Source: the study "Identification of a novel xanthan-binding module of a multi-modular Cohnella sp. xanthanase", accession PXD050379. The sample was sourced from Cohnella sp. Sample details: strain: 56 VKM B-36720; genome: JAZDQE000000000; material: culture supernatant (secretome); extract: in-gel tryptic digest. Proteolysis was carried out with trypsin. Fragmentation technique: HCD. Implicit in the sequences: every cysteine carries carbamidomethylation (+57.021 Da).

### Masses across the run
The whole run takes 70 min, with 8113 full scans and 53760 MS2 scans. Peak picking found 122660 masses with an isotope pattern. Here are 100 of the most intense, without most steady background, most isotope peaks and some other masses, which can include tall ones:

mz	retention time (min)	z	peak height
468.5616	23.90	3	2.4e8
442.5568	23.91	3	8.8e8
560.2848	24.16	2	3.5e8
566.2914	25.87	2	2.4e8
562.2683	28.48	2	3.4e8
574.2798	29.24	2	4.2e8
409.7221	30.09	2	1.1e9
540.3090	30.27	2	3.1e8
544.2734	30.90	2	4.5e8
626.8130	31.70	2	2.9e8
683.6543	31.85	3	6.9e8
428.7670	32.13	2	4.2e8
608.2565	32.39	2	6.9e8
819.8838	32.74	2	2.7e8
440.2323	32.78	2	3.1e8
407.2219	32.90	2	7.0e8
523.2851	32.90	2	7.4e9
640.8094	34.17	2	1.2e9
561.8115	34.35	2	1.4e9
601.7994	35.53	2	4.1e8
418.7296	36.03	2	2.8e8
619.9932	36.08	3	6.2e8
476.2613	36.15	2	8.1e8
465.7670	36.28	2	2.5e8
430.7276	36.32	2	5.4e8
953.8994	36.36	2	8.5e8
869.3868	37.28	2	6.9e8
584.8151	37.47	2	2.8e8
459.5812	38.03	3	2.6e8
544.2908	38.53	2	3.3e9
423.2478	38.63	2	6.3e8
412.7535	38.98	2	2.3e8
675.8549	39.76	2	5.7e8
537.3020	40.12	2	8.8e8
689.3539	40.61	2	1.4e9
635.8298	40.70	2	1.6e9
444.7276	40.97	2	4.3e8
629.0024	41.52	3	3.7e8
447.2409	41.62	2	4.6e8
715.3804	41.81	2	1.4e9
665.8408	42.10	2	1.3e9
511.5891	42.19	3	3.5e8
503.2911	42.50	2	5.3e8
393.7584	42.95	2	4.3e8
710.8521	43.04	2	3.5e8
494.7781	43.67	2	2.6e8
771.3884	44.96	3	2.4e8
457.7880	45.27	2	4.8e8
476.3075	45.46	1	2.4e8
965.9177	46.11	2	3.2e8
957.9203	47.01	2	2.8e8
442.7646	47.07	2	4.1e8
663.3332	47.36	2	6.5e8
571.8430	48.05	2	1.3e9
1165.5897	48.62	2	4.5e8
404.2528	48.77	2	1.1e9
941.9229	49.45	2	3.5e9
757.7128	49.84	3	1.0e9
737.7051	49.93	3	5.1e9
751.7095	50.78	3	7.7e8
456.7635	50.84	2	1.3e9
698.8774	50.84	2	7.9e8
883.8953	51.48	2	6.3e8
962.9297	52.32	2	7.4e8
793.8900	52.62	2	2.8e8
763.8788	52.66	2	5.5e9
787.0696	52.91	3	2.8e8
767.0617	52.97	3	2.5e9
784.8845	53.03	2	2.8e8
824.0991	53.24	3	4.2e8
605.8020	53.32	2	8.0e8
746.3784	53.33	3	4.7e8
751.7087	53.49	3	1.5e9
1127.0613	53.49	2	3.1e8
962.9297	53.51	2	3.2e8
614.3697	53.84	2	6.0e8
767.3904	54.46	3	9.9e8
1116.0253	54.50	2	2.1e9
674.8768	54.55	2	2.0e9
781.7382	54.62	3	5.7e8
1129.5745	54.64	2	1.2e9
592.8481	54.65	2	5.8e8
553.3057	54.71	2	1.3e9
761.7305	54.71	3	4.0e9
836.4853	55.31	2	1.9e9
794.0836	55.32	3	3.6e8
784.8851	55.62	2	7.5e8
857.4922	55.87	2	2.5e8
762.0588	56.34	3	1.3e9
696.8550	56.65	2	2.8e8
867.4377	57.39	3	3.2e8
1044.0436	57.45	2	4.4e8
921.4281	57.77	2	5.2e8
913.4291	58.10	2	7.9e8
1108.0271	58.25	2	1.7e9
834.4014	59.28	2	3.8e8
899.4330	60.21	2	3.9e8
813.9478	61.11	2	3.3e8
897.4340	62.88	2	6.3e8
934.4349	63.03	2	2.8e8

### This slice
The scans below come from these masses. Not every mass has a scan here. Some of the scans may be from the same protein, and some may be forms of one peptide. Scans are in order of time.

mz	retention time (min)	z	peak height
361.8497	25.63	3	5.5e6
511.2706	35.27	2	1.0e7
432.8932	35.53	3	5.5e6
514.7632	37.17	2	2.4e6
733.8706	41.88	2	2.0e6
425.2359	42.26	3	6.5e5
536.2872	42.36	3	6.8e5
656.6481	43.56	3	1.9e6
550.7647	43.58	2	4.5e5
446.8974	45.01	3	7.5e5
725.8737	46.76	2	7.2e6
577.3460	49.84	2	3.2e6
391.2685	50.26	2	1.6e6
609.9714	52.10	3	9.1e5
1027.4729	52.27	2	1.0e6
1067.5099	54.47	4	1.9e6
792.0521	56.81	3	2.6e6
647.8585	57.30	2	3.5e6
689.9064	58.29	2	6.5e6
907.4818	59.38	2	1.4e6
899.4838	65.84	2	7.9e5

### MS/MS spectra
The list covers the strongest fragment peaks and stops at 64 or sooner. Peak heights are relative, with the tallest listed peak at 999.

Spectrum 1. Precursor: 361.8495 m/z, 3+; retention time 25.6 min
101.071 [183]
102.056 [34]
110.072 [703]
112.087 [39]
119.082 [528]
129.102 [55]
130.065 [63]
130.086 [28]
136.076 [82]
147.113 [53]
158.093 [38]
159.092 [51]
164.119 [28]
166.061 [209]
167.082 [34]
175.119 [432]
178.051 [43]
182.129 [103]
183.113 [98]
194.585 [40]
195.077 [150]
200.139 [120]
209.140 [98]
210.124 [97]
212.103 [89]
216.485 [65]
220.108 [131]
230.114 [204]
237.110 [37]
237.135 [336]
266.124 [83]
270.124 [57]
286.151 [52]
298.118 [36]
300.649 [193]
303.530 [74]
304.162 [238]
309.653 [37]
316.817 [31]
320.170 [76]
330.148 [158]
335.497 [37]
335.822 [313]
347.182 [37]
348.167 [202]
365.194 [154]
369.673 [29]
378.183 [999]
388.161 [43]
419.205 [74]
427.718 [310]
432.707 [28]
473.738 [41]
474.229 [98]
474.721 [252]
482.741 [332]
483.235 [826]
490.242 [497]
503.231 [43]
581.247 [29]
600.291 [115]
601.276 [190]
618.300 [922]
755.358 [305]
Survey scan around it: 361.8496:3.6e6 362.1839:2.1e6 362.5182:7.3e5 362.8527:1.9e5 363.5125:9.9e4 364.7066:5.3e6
Fragment ions: Imm-Q at 101.07, Imm-E at 102.06, Imm-H at 110.07, Imm-R-NH3 at 112.09, y_1-NH3 at 158.09, Imm-W at 159.09, y_1 at 175.12, int VH-CO at 209.14, b_2-H2O at 212.10, b_2 at 230.11, y_3-NH3²⁺ at 237.11, int VH at 237.14, int HQ at 266.12, y_2-H2O at 286.15, y_4-H2O²⁺ at 300.65, y_2 at 304.16, y_4²⁺ at 309.65, int QVH at 365.19, y_5-NH3²⁺ at 369.67, y_5²⁺ at 378.18, y_6-NH3²⁺ at 419.21, y_6²⁺ at 427.72, y_7-H2O²⁺ at 482.74, y_7-NH3²⁺ at 483.24, y_3 at 490.24, int HQWE at 581.25, y_4-H2O at 600.29, y_4-NH3 at 601.28, y_4 at 618.30, y_5 at 755.36
Interpretation: TQVHQWER
Certainty: very high
From: Glutamine synthetase (glnA, A0ABT6TFL8, Cohnella hashimotonis)

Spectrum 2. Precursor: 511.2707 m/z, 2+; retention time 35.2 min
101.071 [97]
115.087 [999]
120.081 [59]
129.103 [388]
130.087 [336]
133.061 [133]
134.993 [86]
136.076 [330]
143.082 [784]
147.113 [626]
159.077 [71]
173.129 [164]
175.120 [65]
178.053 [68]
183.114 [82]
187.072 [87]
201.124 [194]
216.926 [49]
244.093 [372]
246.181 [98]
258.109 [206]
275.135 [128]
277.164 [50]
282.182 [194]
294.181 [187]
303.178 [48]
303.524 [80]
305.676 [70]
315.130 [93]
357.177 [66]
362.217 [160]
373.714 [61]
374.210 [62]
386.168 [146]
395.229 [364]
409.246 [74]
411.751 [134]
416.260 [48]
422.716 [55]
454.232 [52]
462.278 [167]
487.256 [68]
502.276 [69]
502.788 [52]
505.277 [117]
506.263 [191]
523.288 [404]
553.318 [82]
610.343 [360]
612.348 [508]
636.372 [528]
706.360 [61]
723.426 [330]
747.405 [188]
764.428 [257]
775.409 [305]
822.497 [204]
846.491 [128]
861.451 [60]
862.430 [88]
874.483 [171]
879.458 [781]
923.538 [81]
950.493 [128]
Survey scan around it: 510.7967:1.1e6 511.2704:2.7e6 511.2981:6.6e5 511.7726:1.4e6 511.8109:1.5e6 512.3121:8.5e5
Fragment ions: Imm-Q at 101.07, a_2 at 115.09, Imm-F at 120.08, y_1-H2O at 129.10, y_1-NH3 at 130.09, b_2 at 143.08, y_1 at 147.11, int AD-CO at 159.08, int AD at 187.07, int DQ at 244.09, b_3 at 258.11, y_2 at 294.18, int ADQ at 315.13, int DQI at 357.18, y_6-H2O²⁺ at 373.71, y_6-NH3²⁺ at 374.21, b_4 at 386.17, y_3 at 395.23, y_4-H2O at 505.28, y_4-NH3 at 506.26, y_4 at 523.29, y_5 at 636.37, y_6-NH3 at 747.41, y_6 at 764.43, y_7-H2O at 861.45, y_7-NH3 at 862.43, y_7 at 879.46, y_8 at 950.49
Interpretation: AADQIQTFK
Certainty: very high
From: Glutamine synthetase (glnA, A0ABT6TFL8, Cohnella hashimotonis)
Probably co-isolated: VTVLGHIQR, charge 2, m/z 511.81; its peaks: y_1 at 175.12, b_2 at 201.12, y_2 at 303.18, y_3 at 416.26, y_4 at 553.32, y_5 at 610.34, y_6 at 723.43, y_7 at 822.50, y_8 at 923.54

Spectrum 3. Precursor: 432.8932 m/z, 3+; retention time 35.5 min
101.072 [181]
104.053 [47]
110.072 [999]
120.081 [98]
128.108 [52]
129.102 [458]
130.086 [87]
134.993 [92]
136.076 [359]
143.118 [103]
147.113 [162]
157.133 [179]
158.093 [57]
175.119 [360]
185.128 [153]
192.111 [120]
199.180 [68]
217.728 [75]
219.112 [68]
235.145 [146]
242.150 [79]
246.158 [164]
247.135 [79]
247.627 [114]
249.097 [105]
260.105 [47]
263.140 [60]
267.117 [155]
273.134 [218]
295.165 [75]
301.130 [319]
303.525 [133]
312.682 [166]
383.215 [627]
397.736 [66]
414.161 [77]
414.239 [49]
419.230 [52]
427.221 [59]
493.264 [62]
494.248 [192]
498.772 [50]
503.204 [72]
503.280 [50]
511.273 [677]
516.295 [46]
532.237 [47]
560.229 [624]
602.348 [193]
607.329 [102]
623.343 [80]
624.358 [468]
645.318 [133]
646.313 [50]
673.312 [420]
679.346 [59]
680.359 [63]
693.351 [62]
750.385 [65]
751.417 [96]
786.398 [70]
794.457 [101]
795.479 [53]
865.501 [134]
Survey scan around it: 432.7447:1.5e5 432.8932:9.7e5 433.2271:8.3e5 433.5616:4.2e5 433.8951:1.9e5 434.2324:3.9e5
Fragment ions: Imm-Q at 101.07, Imm-M at 104.05, Imm-H at 110.07, Imm-Y at 136.08, y_1-NH3 at 158.09, y_1 at 175.12, y_3²⁺ at 192.11, int LQ at 242.15, y_2 at 246.16, y_4-NH3²⁺ at 247.63, int MAG at 260.11, a_2 at 273.13, b_2 at 301.13, y_5²⁺ at 312.68, y_3 at 383.22, y_7²⁺ at 397.74, b_3-H2O at 414.16, parent-NH3³⁺ at 427.22, y_4-H2O at 493.26, y_4-NH3 at 494.25, y_9²⁺ at 498.77, b_4 at 503.20, y_4 at 511.27, a_5 at 532.24, b_5 at 560.23, y_5-NH3 at 607.33, y_5 at 624.36, a_6 at 645.32, b_6 at 673.31, b_7 at 786.40, y_7 at 794.46, y_8 at 865.50
Interpretation: HYMAGILQHAR
Certainty: very high
From: Glutamine synthetase (glnA, A0ABT6TFL8, Cohnella hashimotonis)

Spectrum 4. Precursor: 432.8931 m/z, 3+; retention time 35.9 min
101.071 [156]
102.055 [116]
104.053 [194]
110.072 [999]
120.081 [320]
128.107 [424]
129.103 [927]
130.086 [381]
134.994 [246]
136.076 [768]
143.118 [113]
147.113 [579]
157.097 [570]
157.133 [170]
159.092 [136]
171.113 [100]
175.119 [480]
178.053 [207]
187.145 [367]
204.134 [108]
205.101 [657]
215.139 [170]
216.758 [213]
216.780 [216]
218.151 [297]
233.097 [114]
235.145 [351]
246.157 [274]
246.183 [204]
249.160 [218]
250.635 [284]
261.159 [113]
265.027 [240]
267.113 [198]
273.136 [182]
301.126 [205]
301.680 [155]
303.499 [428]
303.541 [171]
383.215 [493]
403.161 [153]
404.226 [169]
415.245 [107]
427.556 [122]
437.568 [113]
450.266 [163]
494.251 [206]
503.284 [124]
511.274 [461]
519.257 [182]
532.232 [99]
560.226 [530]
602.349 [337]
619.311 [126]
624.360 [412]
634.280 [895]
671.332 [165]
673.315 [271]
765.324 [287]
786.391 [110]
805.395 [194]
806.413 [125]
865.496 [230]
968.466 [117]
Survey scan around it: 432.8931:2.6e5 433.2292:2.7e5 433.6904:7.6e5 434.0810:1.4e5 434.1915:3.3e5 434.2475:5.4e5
Same precursor as scan 3 and at about the same time. Recurring here: scan 3's b_6, b_7, y_1, y_2, y_3, y_4, y_5 and y_8.
Fragment ions: Imm-Q at 101.07, Imm-M at 104.05, Imm-H at 110.07, Imm-Y at 136.08, y_1 at 175.12, y_2 at 246.16, a_2 at 273.14, b_2 at 301.13, y_3 at 383.22, y_4-NH3 at 494.25, y_4 at 511.27, a_5 at 532.23, b_5 at 560.23, y_5 at 624.36, b_6 at 673.32, b_7 at 786.39, y_8 at 865.50
Interpretation: HYMAGILQHAR
Certainty: very high
From: Glutamine synthetase (glnA, A0ABT6TFL8, Cohnella hashimotonis)

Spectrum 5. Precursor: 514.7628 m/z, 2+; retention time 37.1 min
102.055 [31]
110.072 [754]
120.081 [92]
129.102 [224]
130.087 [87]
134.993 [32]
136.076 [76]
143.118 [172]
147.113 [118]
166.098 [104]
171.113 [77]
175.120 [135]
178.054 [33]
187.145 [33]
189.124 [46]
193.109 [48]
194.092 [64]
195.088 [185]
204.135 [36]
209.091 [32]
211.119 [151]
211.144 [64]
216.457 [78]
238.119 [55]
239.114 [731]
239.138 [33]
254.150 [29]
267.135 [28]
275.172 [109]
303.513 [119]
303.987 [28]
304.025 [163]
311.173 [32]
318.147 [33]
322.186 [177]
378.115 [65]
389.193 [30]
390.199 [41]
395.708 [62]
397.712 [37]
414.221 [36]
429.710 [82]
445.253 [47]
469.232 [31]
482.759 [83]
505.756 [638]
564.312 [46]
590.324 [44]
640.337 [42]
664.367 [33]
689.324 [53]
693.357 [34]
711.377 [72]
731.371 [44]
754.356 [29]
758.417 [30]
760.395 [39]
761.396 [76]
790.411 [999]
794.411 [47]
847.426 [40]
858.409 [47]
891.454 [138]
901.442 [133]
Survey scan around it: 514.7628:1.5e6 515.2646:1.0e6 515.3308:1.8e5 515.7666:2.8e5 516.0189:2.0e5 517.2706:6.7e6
Fragment ions: Imm-E at 102.06, Imm-H at 110.07, Imm-F at 120.08, y_1 at 175.12, a_2 at 211.12, b_2 at 239.11, y_2 at 322.19, y_6²⁺ at 395.71, int PEIE at 469.23, parent-H2O²⁺ at 505.76, y_4 at 564.31, b_6-H2O at 689.32, y_5 at 693.36, y_6 at 790.41, y_7 at 891.45
Interpretation: HTPEIEFR
Certainty: very high
From: Ribosome-binding factor A (rbfA, A0ABT6TH49, Cohnella hashimotonis)

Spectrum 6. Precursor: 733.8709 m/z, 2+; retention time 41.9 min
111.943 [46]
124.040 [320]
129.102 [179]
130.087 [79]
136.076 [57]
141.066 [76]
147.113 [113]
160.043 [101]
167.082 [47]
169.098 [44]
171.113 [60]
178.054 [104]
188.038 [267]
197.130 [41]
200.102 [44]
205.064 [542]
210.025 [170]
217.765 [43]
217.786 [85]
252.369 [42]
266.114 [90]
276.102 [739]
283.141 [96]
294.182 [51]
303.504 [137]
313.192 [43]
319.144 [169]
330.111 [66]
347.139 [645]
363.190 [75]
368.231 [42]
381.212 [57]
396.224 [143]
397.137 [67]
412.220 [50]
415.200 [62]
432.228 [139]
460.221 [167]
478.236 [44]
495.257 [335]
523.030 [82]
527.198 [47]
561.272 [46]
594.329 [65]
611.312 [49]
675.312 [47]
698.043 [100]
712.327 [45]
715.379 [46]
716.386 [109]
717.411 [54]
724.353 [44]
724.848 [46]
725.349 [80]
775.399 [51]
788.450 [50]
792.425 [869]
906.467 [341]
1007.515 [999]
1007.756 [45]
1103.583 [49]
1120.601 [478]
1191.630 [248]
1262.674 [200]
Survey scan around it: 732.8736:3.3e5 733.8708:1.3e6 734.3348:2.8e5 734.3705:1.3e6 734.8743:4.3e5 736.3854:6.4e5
Fragment ions: y_1-H2O at 129.10, y_1-NH3 at 130.09, b_2-CH4SO at 141.07, y_1 at 147.11, b_2 at 205.06, b_3 at 276.10, b_4-CH4SO at 283.14, y_2 at 294.18, a_4 at 319.14, b_4 at 347.14, y_3 at 381.21, b_5-CH4SO at 396.22, int NPTV at 412.22, a_5 at 432.23, b_5 at 460.22, y_4 at 495.26, b_6 at 561.27, y_5 at 594.33, b_7-CH4SO at 611.31, b_7 at 675.31, y_7-NH3 at 775.40, y_7 at 792.43, y_8 at 906.47, y_9 at 1007.52, y_10-NH3 at 1103.58, y_10 at 1120.60, y_11 at 1191.63, y_12 at 1262.67
Interpretation: GM[+15.9949]AAITNPTVNSFK
Certainty: very high
From: Glutamine synthetase (glnA, A0ABT6TFL8, Cohnella hashimotonis)

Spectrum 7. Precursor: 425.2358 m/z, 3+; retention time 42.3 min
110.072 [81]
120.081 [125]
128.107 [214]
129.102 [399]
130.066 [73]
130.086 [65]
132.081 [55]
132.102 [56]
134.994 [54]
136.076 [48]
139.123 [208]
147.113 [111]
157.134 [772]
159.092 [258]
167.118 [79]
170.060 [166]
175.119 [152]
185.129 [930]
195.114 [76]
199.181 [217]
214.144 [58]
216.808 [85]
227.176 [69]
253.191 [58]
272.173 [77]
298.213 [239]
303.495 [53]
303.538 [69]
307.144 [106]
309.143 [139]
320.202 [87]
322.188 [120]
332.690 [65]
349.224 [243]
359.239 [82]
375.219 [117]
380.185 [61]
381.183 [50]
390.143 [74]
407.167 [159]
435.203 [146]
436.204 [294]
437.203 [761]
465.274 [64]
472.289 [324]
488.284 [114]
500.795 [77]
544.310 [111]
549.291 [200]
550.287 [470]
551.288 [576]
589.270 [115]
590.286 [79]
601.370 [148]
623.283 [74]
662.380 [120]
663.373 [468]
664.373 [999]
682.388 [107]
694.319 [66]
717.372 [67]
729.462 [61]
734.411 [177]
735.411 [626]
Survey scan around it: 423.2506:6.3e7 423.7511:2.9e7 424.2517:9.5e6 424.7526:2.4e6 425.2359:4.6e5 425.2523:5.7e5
Fragment ions: Imm-W at 159.09, y_1 at 175.12, y_3 at 359.24, y_8²⁺ at 465.27, y_4 at 488.28, y_9²⁺ at 500.80, y_10²⁺ at 544.31, b_10²⁺ at 550.29, y_5 at 601.37, y_6 at 729.46
Interpretation: WSAAEKLELAR
Certainty: high
From: Aminopeptidase (KB449_06415, A0ABT6TE27, Cohnella hashimotonis)

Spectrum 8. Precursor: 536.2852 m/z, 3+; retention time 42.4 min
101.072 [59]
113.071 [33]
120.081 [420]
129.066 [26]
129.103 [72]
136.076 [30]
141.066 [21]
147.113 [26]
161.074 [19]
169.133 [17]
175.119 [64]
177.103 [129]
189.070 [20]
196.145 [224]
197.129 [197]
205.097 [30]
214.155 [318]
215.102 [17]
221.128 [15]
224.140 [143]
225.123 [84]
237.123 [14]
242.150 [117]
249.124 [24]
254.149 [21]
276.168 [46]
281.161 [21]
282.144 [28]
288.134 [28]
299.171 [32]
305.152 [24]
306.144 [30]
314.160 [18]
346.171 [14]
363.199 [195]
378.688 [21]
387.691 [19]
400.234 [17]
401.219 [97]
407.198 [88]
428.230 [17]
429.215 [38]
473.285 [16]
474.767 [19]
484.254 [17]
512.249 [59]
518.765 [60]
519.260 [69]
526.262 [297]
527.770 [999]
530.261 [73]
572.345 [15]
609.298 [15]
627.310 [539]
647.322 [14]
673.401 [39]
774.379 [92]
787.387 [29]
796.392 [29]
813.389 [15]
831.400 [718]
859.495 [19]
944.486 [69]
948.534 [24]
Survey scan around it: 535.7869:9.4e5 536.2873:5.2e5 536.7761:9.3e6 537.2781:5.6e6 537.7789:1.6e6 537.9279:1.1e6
Fragment ions: Imm-F at 120.08, a_2 at 161.07, y_1 at 175.12, b_2 at 189.07, y_8²⁺ at 474.77, y_8 at 948.53
Interpretation: GMAAITNPTVNSFKR
Certainty: low
From: Glutamine synthetase (glnA, A0ABT6TFL8, Cohnella hashimotonis), if the peptide is right
Probably co-isolated: QLGFTYSTR, charge 2, m/z 536.78; its peaks: b_2 at 242.15, y_2 at 276.17, b_3 at 299.17, y_3 at 363.20, y_4 at 526.26, y_5 at 627.31, y_6 at 774.38, y_7 at 831.40, y_8 at 944.49

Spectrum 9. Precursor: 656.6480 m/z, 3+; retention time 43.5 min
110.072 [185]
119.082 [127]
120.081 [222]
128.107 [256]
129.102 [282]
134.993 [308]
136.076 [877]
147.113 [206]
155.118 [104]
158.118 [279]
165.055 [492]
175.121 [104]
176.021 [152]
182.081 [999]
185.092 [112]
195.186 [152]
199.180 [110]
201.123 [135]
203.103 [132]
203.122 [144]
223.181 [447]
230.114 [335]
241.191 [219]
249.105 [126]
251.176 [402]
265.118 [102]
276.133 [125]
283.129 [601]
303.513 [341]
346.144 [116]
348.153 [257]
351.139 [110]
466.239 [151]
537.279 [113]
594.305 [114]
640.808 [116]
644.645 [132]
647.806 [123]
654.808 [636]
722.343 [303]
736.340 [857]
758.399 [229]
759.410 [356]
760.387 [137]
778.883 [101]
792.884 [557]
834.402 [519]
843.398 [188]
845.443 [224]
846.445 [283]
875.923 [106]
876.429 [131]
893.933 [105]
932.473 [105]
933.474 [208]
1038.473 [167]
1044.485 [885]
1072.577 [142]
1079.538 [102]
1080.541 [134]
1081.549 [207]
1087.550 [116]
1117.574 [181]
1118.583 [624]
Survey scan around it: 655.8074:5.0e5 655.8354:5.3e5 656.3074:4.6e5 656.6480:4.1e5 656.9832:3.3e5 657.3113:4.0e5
Fragment ions: Imm-H at 110.07, Imm-Y at 136.08, y_1 at 182.08, b_2 at 230.11, y_2-H2O at 265.12, y_2 at 283.13, b_4 at 466.24, b_5 at 594.31, b_10²⁺ at 654.81, b_11²⁺ at 736.34, b_12²⁺ at 792.88, b_13-H2O²⁺ at 834.40, b_13²⁺ at 843.40, b_14²⁺ at 893.93
Interpretation: TQVHQWERDQYLTTY
Certainty: very high
From: Glutamine synthetase (glnA, A0ABT6TFL8, Cohnella hashimotonis)

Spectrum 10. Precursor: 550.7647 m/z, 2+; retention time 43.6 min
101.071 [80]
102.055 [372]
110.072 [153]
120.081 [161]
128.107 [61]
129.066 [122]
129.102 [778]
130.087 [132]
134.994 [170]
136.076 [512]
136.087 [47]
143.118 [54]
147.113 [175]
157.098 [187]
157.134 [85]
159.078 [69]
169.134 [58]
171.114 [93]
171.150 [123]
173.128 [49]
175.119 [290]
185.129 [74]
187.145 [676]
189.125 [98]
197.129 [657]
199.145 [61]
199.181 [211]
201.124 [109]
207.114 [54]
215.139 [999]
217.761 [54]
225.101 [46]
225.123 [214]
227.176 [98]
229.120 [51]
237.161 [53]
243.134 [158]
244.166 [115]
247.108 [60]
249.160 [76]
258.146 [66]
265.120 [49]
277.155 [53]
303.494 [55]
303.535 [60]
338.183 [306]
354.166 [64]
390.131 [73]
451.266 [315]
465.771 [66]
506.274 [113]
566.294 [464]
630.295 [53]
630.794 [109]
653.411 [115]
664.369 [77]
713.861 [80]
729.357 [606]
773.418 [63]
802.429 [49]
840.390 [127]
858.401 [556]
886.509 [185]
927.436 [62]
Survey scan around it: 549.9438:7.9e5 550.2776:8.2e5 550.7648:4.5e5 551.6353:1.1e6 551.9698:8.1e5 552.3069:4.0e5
Fragment ions: a_1 at 102.06, Imm-Y at 136.08, y_1 at 175.12, int DI-CO at 201.12, a_2 at 215.14, b_2-H2O at 225.12, int DI at 229.12, b_2 at 243.13, int IY-CO at 249.16, int IY at 277.16, y_2 at 338.18, b_3-H2O at 354.17, y_3 at 451.27, y_4 at 566.29, y_5 at 729.36, y_6-H2O at 840.39, y_6 at 858.40
Interpretation: EIEYDIYR
Certainty: high
From: Glutamine synthetase (glnA, A0ABT6TFL8, Cohnella hashimotonis)

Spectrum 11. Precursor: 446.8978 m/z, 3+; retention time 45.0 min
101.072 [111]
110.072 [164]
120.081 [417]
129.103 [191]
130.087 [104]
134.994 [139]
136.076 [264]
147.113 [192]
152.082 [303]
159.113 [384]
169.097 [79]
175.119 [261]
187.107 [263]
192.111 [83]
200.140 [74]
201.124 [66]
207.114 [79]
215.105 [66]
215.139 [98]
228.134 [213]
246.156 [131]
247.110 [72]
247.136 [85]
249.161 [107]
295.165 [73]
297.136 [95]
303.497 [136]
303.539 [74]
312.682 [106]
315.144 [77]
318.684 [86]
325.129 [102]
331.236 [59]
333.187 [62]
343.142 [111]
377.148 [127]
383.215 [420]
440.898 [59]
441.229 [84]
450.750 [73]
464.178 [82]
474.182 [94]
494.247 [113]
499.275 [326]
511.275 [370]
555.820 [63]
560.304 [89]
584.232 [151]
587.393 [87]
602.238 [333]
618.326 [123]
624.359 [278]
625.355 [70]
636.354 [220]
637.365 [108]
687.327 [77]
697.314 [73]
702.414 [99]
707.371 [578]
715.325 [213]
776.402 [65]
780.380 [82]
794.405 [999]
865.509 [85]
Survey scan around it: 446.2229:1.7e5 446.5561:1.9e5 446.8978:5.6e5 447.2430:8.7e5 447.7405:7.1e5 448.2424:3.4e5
Relative to scan 3, the neutral mass is about 42.01 Da heavier. Shared peaks include that scan's y_1, y_2, y_3, y_3²⁺, y_4, y_5, y_5²⁺ and y_8. Moved by the same mass: scan 3's b_2 to 343.14, b_5 to 602.24, b_6 to 715.33.
Fragment ions: Imm-Q at 101.07, Imm-H at 110.07, Imm-Y at 136.08, a_1 at 152.08, y_1 at 175.12, y_3²⁺ at 192.11, y_2 at 246.16, y_5²⁺ at 312.68, a_2 at 315.14, b_2-H2O at 325.13, b_2 at 343.14, y_3 at 383.22, parent-H2O³⁺ at 440.90, parent-H2O³⁺+i at 441.23, b_3 at 474.18, y_4-NH3 at 494.25, y_4 at 511.28, b_5-H2O at 584.23, b_5 at 602.24, y_5 at 624.36, a_6 at 687.33, b_6-H2O at 697.31, b_6 at 715.33, y_8 at 865.51
Interpretation: [+42.0106]-HYMAGILQHAR
Certainty: high
From: Glutamine synthetase (glnA, A0ABT6TFL8, Cohnella hashimotonis)

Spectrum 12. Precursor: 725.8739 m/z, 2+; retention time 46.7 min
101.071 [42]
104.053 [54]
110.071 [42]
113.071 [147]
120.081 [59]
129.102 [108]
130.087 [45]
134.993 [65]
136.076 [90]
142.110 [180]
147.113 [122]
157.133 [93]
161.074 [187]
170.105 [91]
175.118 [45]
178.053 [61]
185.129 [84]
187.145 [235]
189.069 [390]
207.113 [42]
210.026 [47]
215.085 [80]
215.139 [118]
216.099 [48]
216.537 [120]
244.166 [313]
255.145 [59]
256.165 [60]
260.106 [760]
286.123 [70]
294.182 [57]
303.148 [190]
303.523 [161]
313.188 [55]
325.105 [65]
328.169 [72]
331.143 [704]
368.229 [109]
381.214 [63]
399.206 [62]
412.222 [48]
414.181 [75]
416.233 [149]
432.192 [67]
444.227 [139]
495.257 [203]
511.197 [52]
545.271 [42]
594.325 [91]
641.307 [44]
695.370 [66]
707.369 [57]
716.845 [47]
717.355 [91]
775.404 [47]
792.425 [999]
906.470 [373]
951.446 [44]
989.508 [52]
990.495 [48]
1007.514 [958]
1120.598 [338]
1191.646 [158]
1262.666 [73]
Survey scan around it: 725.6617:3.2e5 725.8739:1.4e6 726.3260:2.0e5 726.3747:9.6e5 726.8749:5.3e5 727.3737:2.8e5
Against scan 6, the neutral mass is about 15.99 Da lighter. Recurring here: scan 6's y_4, y_5, y_7, y_8, y_9, y_10, y_11 and y_12. Moved by the same mass: scan 6's b_2 to 189.07, b_3 to 260.11, b_4 to 331.14, b_5 to 444.23, b_6 to 545.27.
Fragment ions: Imm-M at 104.05, Imm-F at 120.08, y_1-H2O at 129.10, y_1-NH3 at 130.09, y_1 at 147.11, int AI-CO at 157.13, a_2 at 161.07, int AI at 185.13, int IT-CO at 187.15, b_2 at 189.07, int IT at 215.14, int TN at 216.10, int AAI at 256.17, b_3 at 260.11, y_2 at 294.18, a_4 at 303.15, b_4 at 331.14, y_3 at 381.21, int NPTV at 412.22, a_5 at 416.23, b_5 at 444.23, y_4 at 495.26, b_6 at 545.27, y_5 at 594.33, b_7-H2O at 641.31, y_6 at 695.37, parent-NH3²⁺ at 717.36, y_7-NH3 at 775.40, y_7 at 792.43, y_8 at 906.47, y_9-H2O at 989.51, y_9-NH3 at 990.50, y_9 at 1007.51, y_10 at 1120.60, y_11 at 1191.65, y_12 at 1262.67
Interpretation: GMAAITNPTVNSFK
Certainty: very high
From: Glutamine synthetase (glnA, A0ABT6TFL8, Cohnella hashimotonis)

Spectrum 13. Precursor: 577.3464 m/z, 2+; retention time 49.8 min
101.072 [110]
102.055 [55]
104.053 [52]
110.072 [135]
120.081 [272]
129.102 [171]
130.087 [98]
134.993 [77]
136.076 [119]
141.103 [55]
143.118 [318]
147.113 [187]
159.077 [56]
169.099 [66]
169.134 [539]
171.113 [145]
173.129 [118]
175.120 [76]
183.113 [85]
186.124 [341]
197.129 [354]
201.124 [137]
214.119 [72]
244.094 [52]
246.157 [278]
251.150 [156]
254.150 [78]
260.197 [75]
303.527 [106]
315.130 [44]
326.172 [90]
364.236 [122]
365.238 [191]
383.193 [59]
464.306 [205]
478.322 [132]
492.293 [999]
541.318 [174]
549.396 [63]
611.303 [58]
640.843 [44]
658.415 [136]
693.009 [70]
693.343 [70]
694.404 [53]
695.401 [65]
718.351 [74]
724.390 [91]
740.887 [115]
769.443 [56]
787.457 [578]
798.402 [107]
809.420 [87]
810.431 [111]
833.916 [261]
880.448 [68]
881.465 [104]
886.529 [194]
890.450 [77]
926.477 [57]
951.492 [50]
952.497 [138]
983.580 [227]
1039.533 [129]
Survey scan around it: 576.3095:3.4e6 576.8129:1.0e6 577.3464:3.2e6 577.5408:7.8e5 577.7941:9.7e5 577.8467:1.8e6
Fragment ions: Imm-E at 102.06, y_1-H2O at 129.10, y_1-NH3 at 130.09, a_2 at 143.12, y_1 at 147.11, b_2 at 171.11, y_2 at 260.20, int PVE at 326.17, int PVEG at 383.19, y_9²⁺ at 492.29, int PVEGVE at 611.30, y_6 at 658.42, y_7-H2O at 769.44, y_7 at 787.46, y_8 at 886.53, y_9 at 983.58
Interpretation: AVPVEGVELIK
Certainty: very high
From: Methylthioribulose-1-phosphate dehydratase (mtnB, A0ABT6TG43, Cohnella hashimotonis)

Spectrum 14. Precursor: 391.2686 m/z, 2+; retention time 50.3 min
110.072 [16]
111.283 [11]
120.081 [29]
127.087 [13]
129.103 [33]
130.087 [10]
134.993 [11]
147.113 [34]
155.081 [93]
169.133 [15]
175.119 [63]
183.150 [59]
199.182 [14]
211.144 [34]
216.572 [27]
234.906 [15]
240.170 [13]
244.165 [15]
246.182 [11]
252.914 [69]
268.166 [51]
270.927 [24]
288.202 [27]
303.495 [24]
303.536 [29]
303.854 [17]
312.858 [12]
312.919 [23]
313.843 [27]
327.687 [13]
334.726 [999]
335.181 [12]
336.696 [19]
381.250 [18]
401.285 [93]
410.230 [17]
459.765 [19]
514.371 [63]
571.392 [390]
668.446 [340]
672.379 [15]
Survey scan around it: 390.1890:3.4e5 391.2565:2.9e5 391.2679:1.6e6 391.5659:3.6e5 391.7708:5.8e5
Fragment ions: int PG-CO at 127.09, int PG at 155.08, y_1 at 175.12, a_2 at 183.15, b_2 at 211.14, a_3 at 240.17, b_3 at 268.17, y_2 at 288.20, y_6²⁺ at 334.73, b_4 at 381.25, y_3 at 401.29, y_4 at 514.37, y_5 at 571.39, y_6 at 668.45
Interpretation: IPGILLR
Certainty: very high
From: Methylthioribulose-1-phosphate dehydratase (mtnB, A0ABT6TG43, Cohnella hashimotonis)

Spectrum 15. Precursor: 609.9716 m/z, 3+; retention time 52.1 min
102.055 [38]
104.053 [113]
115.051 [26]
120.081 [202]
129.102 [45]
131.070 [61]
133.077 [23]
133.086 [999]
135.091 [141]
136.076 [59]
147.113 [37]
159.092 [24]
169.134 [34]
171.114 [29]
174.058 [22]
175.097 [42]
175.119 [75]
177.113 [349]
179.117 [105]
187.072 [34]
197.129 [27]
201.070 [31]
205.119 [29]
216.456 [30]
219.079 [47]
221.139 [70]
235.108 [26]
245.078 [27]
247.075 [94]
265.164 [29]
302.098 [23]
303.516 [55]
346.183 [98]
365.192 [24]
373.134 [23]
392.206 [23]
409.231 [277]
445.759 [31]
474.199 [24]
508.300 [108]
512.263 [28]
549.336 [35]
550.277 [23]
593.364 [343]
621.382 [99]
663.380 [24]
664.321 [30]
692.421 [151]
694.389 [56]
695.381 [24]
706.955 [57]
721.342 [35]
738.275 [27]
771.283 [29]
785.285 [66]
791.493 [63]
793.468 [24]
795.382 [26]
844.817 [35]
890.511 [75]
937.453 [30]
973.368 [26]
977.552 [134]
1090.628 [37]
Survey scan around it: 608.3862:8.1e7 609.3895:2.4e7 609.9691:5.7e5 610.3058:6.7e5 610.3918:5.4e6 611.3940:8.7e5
Fragment ions: Imm-E at 102.06, Imm-M at 104.05, Imm-Y at 136.08, y_1 at 175.12, y_3²⁺ at 205.12, a_2 at 219.08, b_2 at 247.08, int DEG at 302.10, int DEGA at 373.13, y_3-NH3 at 392.21, y_3 at 409.23, y_4 at 508.30, y_5 at 621.38, y_6 at 692.42, b_7 at 738.28, y_7 at 791.49, y_9 at 977.55, y_10 at 1090.63
Interpretation: MDEGAAYLGEVALVPHR
Certainty: very high
From: Aminopeptidase (KB449_06415, A0ABT6TE27, Cohnella hashimotonis)

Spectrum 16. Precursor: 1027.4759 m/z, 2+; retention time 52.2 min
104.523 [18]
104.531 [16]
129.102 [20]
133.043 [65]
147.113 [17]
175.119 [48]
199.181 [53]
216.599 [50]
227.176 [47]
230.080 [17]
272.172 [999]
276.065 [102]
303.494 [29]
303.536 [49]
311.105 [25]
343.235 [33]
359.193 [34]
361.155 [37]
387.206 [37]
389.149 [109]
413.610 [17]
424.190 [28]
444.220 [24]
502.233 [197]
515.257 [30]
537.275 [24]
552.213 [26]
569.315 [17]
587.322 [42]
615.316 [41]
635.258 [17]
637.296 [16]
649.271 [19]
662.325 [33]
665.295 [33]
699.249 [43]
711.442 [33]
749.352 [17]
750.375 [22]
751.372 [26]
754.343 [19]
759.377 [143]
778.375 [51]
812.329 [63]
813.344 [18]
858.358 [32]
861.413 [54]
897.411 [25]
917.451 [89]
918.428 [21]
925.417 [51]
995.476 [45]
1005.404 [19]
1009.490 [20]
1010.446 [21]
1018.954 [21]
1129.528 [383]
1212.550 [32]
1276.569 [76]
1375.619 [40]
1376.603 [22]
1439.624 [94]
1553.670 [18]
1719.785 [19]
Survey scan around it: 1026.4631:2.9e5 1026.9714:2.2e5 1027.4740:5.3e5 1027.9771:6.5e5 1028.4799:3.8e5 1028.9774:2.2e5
Fragment ions: Imm-C(cam) at 133.04, y_1 at 175.12, a_2 at 199.18, b_2 at 227.18, y_2 at 272.17, int CD at 276.07, int YM[+15.9949] at 311.11, b_3 at 387.21, int ICD at 389.15, int IYM[+15.9949] at 424.19, y_4 at 444.22, b_4 at 502.23, y_5 at 515.26, int CDIY at 552.21, a_5 at 587.32, b_5 at 615.32, y_6 at 662.33, y_7 at 759.38, b_6 at 778.38, b_7-CH4SO at 861.41, y_9 at 917.45, b_7 at 925.42, parent-CH4SO²⁺ at 995.48, parent-NH3²⁺ at 1018.95, y_11 at 1129.53, y_12 at 1276.57, y_13-CH4SO at 1375.62, y_13 at 1439.62
Interpretation: LICDIYM[+15.9949]PDGTPFAGDPR
Certainty: very high
From: a variant or close relative of Glutamine synthetase (glnA, A0ABT6TFL8, Cohnella hashimotonis)

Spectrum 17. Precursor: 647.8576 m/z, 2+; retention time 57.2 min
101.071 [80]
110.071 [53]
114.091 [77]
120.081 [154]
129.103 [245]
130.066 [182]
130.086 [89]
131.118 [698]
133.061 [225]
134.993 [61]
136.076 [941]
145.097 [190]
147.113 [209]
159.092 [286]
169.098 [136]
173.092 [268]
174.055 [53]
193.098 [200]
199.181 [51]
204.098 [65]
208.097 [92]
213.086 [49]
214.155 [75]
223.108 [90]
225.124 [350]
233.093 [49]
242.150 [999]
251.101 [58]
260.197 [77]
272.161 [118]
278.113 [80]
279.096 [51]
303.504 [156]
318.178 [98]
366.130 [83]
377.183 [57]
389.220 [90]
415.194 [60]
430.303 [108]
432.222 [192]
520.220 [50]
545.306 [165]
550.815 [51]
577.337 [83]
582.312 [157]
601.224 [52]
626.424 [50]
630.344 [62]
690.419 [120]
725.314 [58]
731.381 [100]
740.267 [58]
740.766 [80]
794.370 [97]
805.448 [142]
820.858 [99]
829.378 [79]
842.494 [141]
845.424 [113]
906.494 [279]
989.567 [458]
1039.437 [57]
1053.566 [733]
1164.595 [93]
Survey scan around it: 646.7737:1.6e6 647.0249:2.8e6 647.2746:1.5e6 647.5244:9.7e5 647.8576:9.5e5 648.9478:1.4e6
Fragment ions: Imm-Q at 101.07, Imm-F at 120.08, y_1-H2O at 129.10, y_1-NH3 at 130.09, y_1 at 147.11, a_2 at 214.16, b_2-NH3 at 225.12, b_2 at 242.15, y_2 at 260.20, int QFT at 377.18, b_3 at 389.22, y_4 at 430.30, y_5 at 577.34, y_10-H2O²⁺ at 582.31, y_6-CH4SO at 626.42, y_6 at 690.42, y_7 at 805.45, y_8-CH4SO at 842.49, y_8 at 906.49, y_9-CH4SO at 989.57, y_9 at 1053.57, y_10-NH3 at 1164.60
Interpretation: LQFTDLM[+15.9949]GIIK
Certainty: very high
From: Glutamine synthetase (glnA, A0ABT6TFL8, Cohnella hashimotonis)

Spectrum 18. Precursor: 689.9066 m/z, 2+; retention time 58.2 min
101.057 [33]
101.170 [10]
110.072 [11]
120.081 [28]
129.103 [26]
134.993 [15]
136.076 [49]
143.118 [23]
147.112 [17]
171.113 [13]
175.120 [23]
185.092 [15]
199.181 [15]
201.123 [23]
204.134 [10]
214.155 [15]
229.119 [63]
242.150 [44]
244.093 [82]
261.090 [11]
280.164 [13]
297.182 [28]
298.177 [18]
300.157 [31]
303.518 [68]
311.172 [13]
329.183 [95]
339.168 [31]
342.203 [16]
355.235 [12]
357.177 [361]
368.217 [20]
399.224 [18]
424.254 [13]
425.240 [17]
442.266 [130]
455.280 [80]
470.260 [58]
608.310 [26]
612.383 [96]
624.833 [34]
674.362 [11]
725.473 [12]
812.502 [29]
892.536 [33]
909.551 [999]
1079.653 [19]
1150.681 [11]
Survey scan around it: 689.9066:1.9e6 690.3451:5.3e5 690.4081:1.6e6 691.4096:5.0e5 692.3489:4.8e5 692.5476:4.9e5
Fragment ions: int GI-CO at 143.12, int GI at 171.11, y_1 at 175.12, int PS at 185.09, a_2 at 201.12, b_2 at 229.12, int AGI at 242.15, int DAG at 244.09, int IPS-H2O at 280.16, int IPS at 298.18, b_3 at 300.16, a_4 at 329.18, b_4-H2O at 339.17, b_4 at 357.18, a_5 at 442.27, y_8²⁺ at 455.28, b_5 at 470.26, y_5 at 612.38, y_6 at 725.47, y_7 at 812.50, y_8-NH3 at 892.54, y_8 at 909.55, y_10 at 1079.65, y_11 at 1150.68
Interpretation: IDAGIPSLPLNLR
Certainty: very high
From: Glutamine synthetase (glnA, A0ABT6TFL8, Cohnella hashimotonis)

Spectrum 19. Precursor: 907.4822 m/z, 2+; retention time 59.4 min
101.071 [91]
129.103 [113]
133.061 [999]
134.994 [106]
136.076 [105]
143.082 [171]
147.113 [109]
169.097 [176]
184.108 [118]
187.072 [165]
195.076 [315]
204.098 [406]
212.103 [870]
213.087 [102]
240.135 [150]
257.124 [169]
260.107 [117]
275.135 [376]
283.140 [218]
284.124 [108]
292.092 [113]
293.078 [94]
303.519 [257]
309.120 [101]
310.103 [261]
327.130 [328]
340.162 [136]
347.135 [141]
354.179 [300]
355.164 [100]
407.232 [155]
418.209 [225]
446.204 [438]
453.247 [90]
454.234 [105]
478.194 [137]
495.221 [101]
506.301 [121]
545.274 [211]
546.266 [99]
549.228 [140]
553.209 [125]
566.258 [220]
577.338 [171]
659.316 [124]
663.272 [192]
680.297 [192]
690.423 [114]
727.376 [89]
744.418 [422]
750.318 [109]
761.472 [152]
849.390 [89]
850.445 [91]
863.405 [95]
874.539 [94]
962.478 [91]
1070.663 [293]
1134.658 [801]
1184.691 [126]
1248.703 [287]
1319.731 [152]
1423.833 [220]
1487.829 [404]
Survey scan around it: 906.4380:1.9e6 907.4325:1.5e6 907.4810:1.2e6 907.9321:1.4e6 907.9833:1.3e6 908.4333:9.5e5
Fragment ions: y_1-H2O at 129.10, Imm-Y at 136.08, int AA at 143.08, y_1 at 147.11, int PA at 169.10, a_2 at 184.11, b_2-NH3 at 195.08, b_2 at 212.10, int PD at 213.09, int PAA at 240.14, int AAN at 257.12, int ANP at 283.14, int DPA at 284.12, b_3-H2O at 309.12, b_3-NH3 at 310.10, b_3 at 327.13, int PAAN at 354.18, int DPAA at 355.16, y_3 at 407.23, int ANPY at 446.20, b_5-NH3 at 478.19, b_5 at 495.22, y_4 at 506.30, b_6-NH3 at 549.23, b_6 at 566.26, y_5 at 577.34, b_7-NH3 at 663.27, b_7 at 680.30, y_6 at 690.42, y_14²⁺ at 744.42, y_8 at 874.54, y_10-CH4SO at 1070.66, y_10 at 1134.66, y_11 at 1248.70, y_12 at 1319.73, y_14-CH4SO at 1423.83, y_14 at 1487.83
Interpretation: NPDPAANPYLALAVM[+15.9949]LK
Certainty: very high
From: Glutamine synthetase (glnA, A0ABT6TFL8, Cohnella hashimotonis)

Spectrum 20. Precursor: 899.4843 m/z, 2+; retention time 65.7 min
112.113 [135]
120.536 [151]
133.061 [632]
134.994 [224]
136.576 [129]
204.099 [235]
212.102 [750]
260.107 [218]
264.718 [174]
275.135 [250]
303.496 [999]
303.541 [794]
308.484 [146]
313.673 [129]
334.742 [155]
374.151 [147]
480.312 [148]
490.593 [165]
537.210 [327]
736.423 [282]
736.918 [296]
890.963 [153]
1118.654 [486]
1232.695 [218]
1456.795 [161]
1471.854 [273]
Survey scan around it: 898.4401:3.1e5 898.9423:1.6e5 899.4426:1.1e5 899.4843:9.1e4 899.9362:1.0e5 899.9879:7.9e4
Relative to scan 19, this peptide measures about 16.00 Da lighter. The peaks in common include scan 19's b_2. Shifted by that mass, divided by the ion's charge: that scan's y_10 to 1118.65, y_11 to 1232.70, y_14 to 1471.85, y_14²⁺ to 736.42.
Fragment ions: b_2 at 212.10, y_14²⁺ at 736.42, y_14²⁺+i at 736.92, parent-NH3²⁺ at 890.96, y_10 at 1118.65, y_11 at 1232.70, y_14 at 1471.85
Interpretation: NPDPAANPYLALAVMLK
Certainty: high
From: Glutamine synthetase (glnA, A0ABT6TFL8, Cohnella hashimotonis)

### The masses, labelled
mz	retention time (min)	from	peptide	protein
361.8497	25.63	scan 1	TQVHQWER	glnA
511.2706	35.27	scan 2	AADQIQTFK	glnA
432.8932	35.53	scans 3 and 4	HYMAGILQHAR	glnA
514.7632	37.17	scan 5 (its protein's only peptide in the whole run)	HTPEIEFR	rbfA (rests on one peptide)
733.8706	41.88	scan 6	GM[+15.9949]AAITNPTVNSFK	glnA
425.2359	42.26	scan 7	WSAAEKLELAR	Aminopeptidase (A0ABT6TE27)
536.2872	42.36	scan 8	GMAAITNPTVNSFKR (uncertain)	glnA, if the peptide is right
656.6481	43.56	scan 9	TQVHQWERDQYLTTY	glnA
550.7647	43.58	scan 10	EIEYDIYR	glnA
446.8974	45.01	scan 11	[+42.0106]-HYMAGILQHAR	glnA
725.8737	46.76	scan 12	GMAAITNPTVNSFK	glnA
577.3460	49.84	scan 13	AVPVEGVELIK	mtnB
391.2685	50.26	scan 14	IPGILLR	mtnB
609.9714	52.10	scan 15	MDEGAAYLGEVALVPHR	Aminopeptidase (A0ABT6TE27)
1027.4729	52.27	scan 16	LICDIYM[+15.9949]PDGTPFAGDPR	a variant or close relative of glnA
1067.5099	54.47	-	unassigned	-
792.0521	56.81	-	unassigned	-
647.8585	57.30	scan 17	LQFTDLM[+15.9949]GIIK	glnA
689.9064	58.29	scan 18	IDAGIPSLPLNLR	glnA
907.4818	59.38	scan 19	NPDPAANPYLALAVM[+15.9949]LK	glnA
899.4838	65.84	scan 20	NPDPAANPYLALAVMLK	glnA

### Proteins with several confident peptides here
- Scans 1, 2, 3, 4, 6, 9, 10, 11, 12, 16, 17, 18, 19 and 20: 10 peptides of Glutamine synthetase (glnA, A0ABT6TFL8, Cohnella hashimotonis) or of its close relatives. Scan 8 may belong here too.
- Scans 7 and 15: 2 peptides of Aminopeptidase (KB449_06415, A0ABT6TE27, Cohnella hashimotonis). These scans cover residues 83-93 and 307-323 of its 410 residues.
- Scans 13 and 14: 2 peptides of Methylthioribulose-1-phosphate dehydratase (mtnB, A0ABT6TG43, Cohnella hashimotonis). These scans cover residues 123-133 and 170-176 of its 212 residues.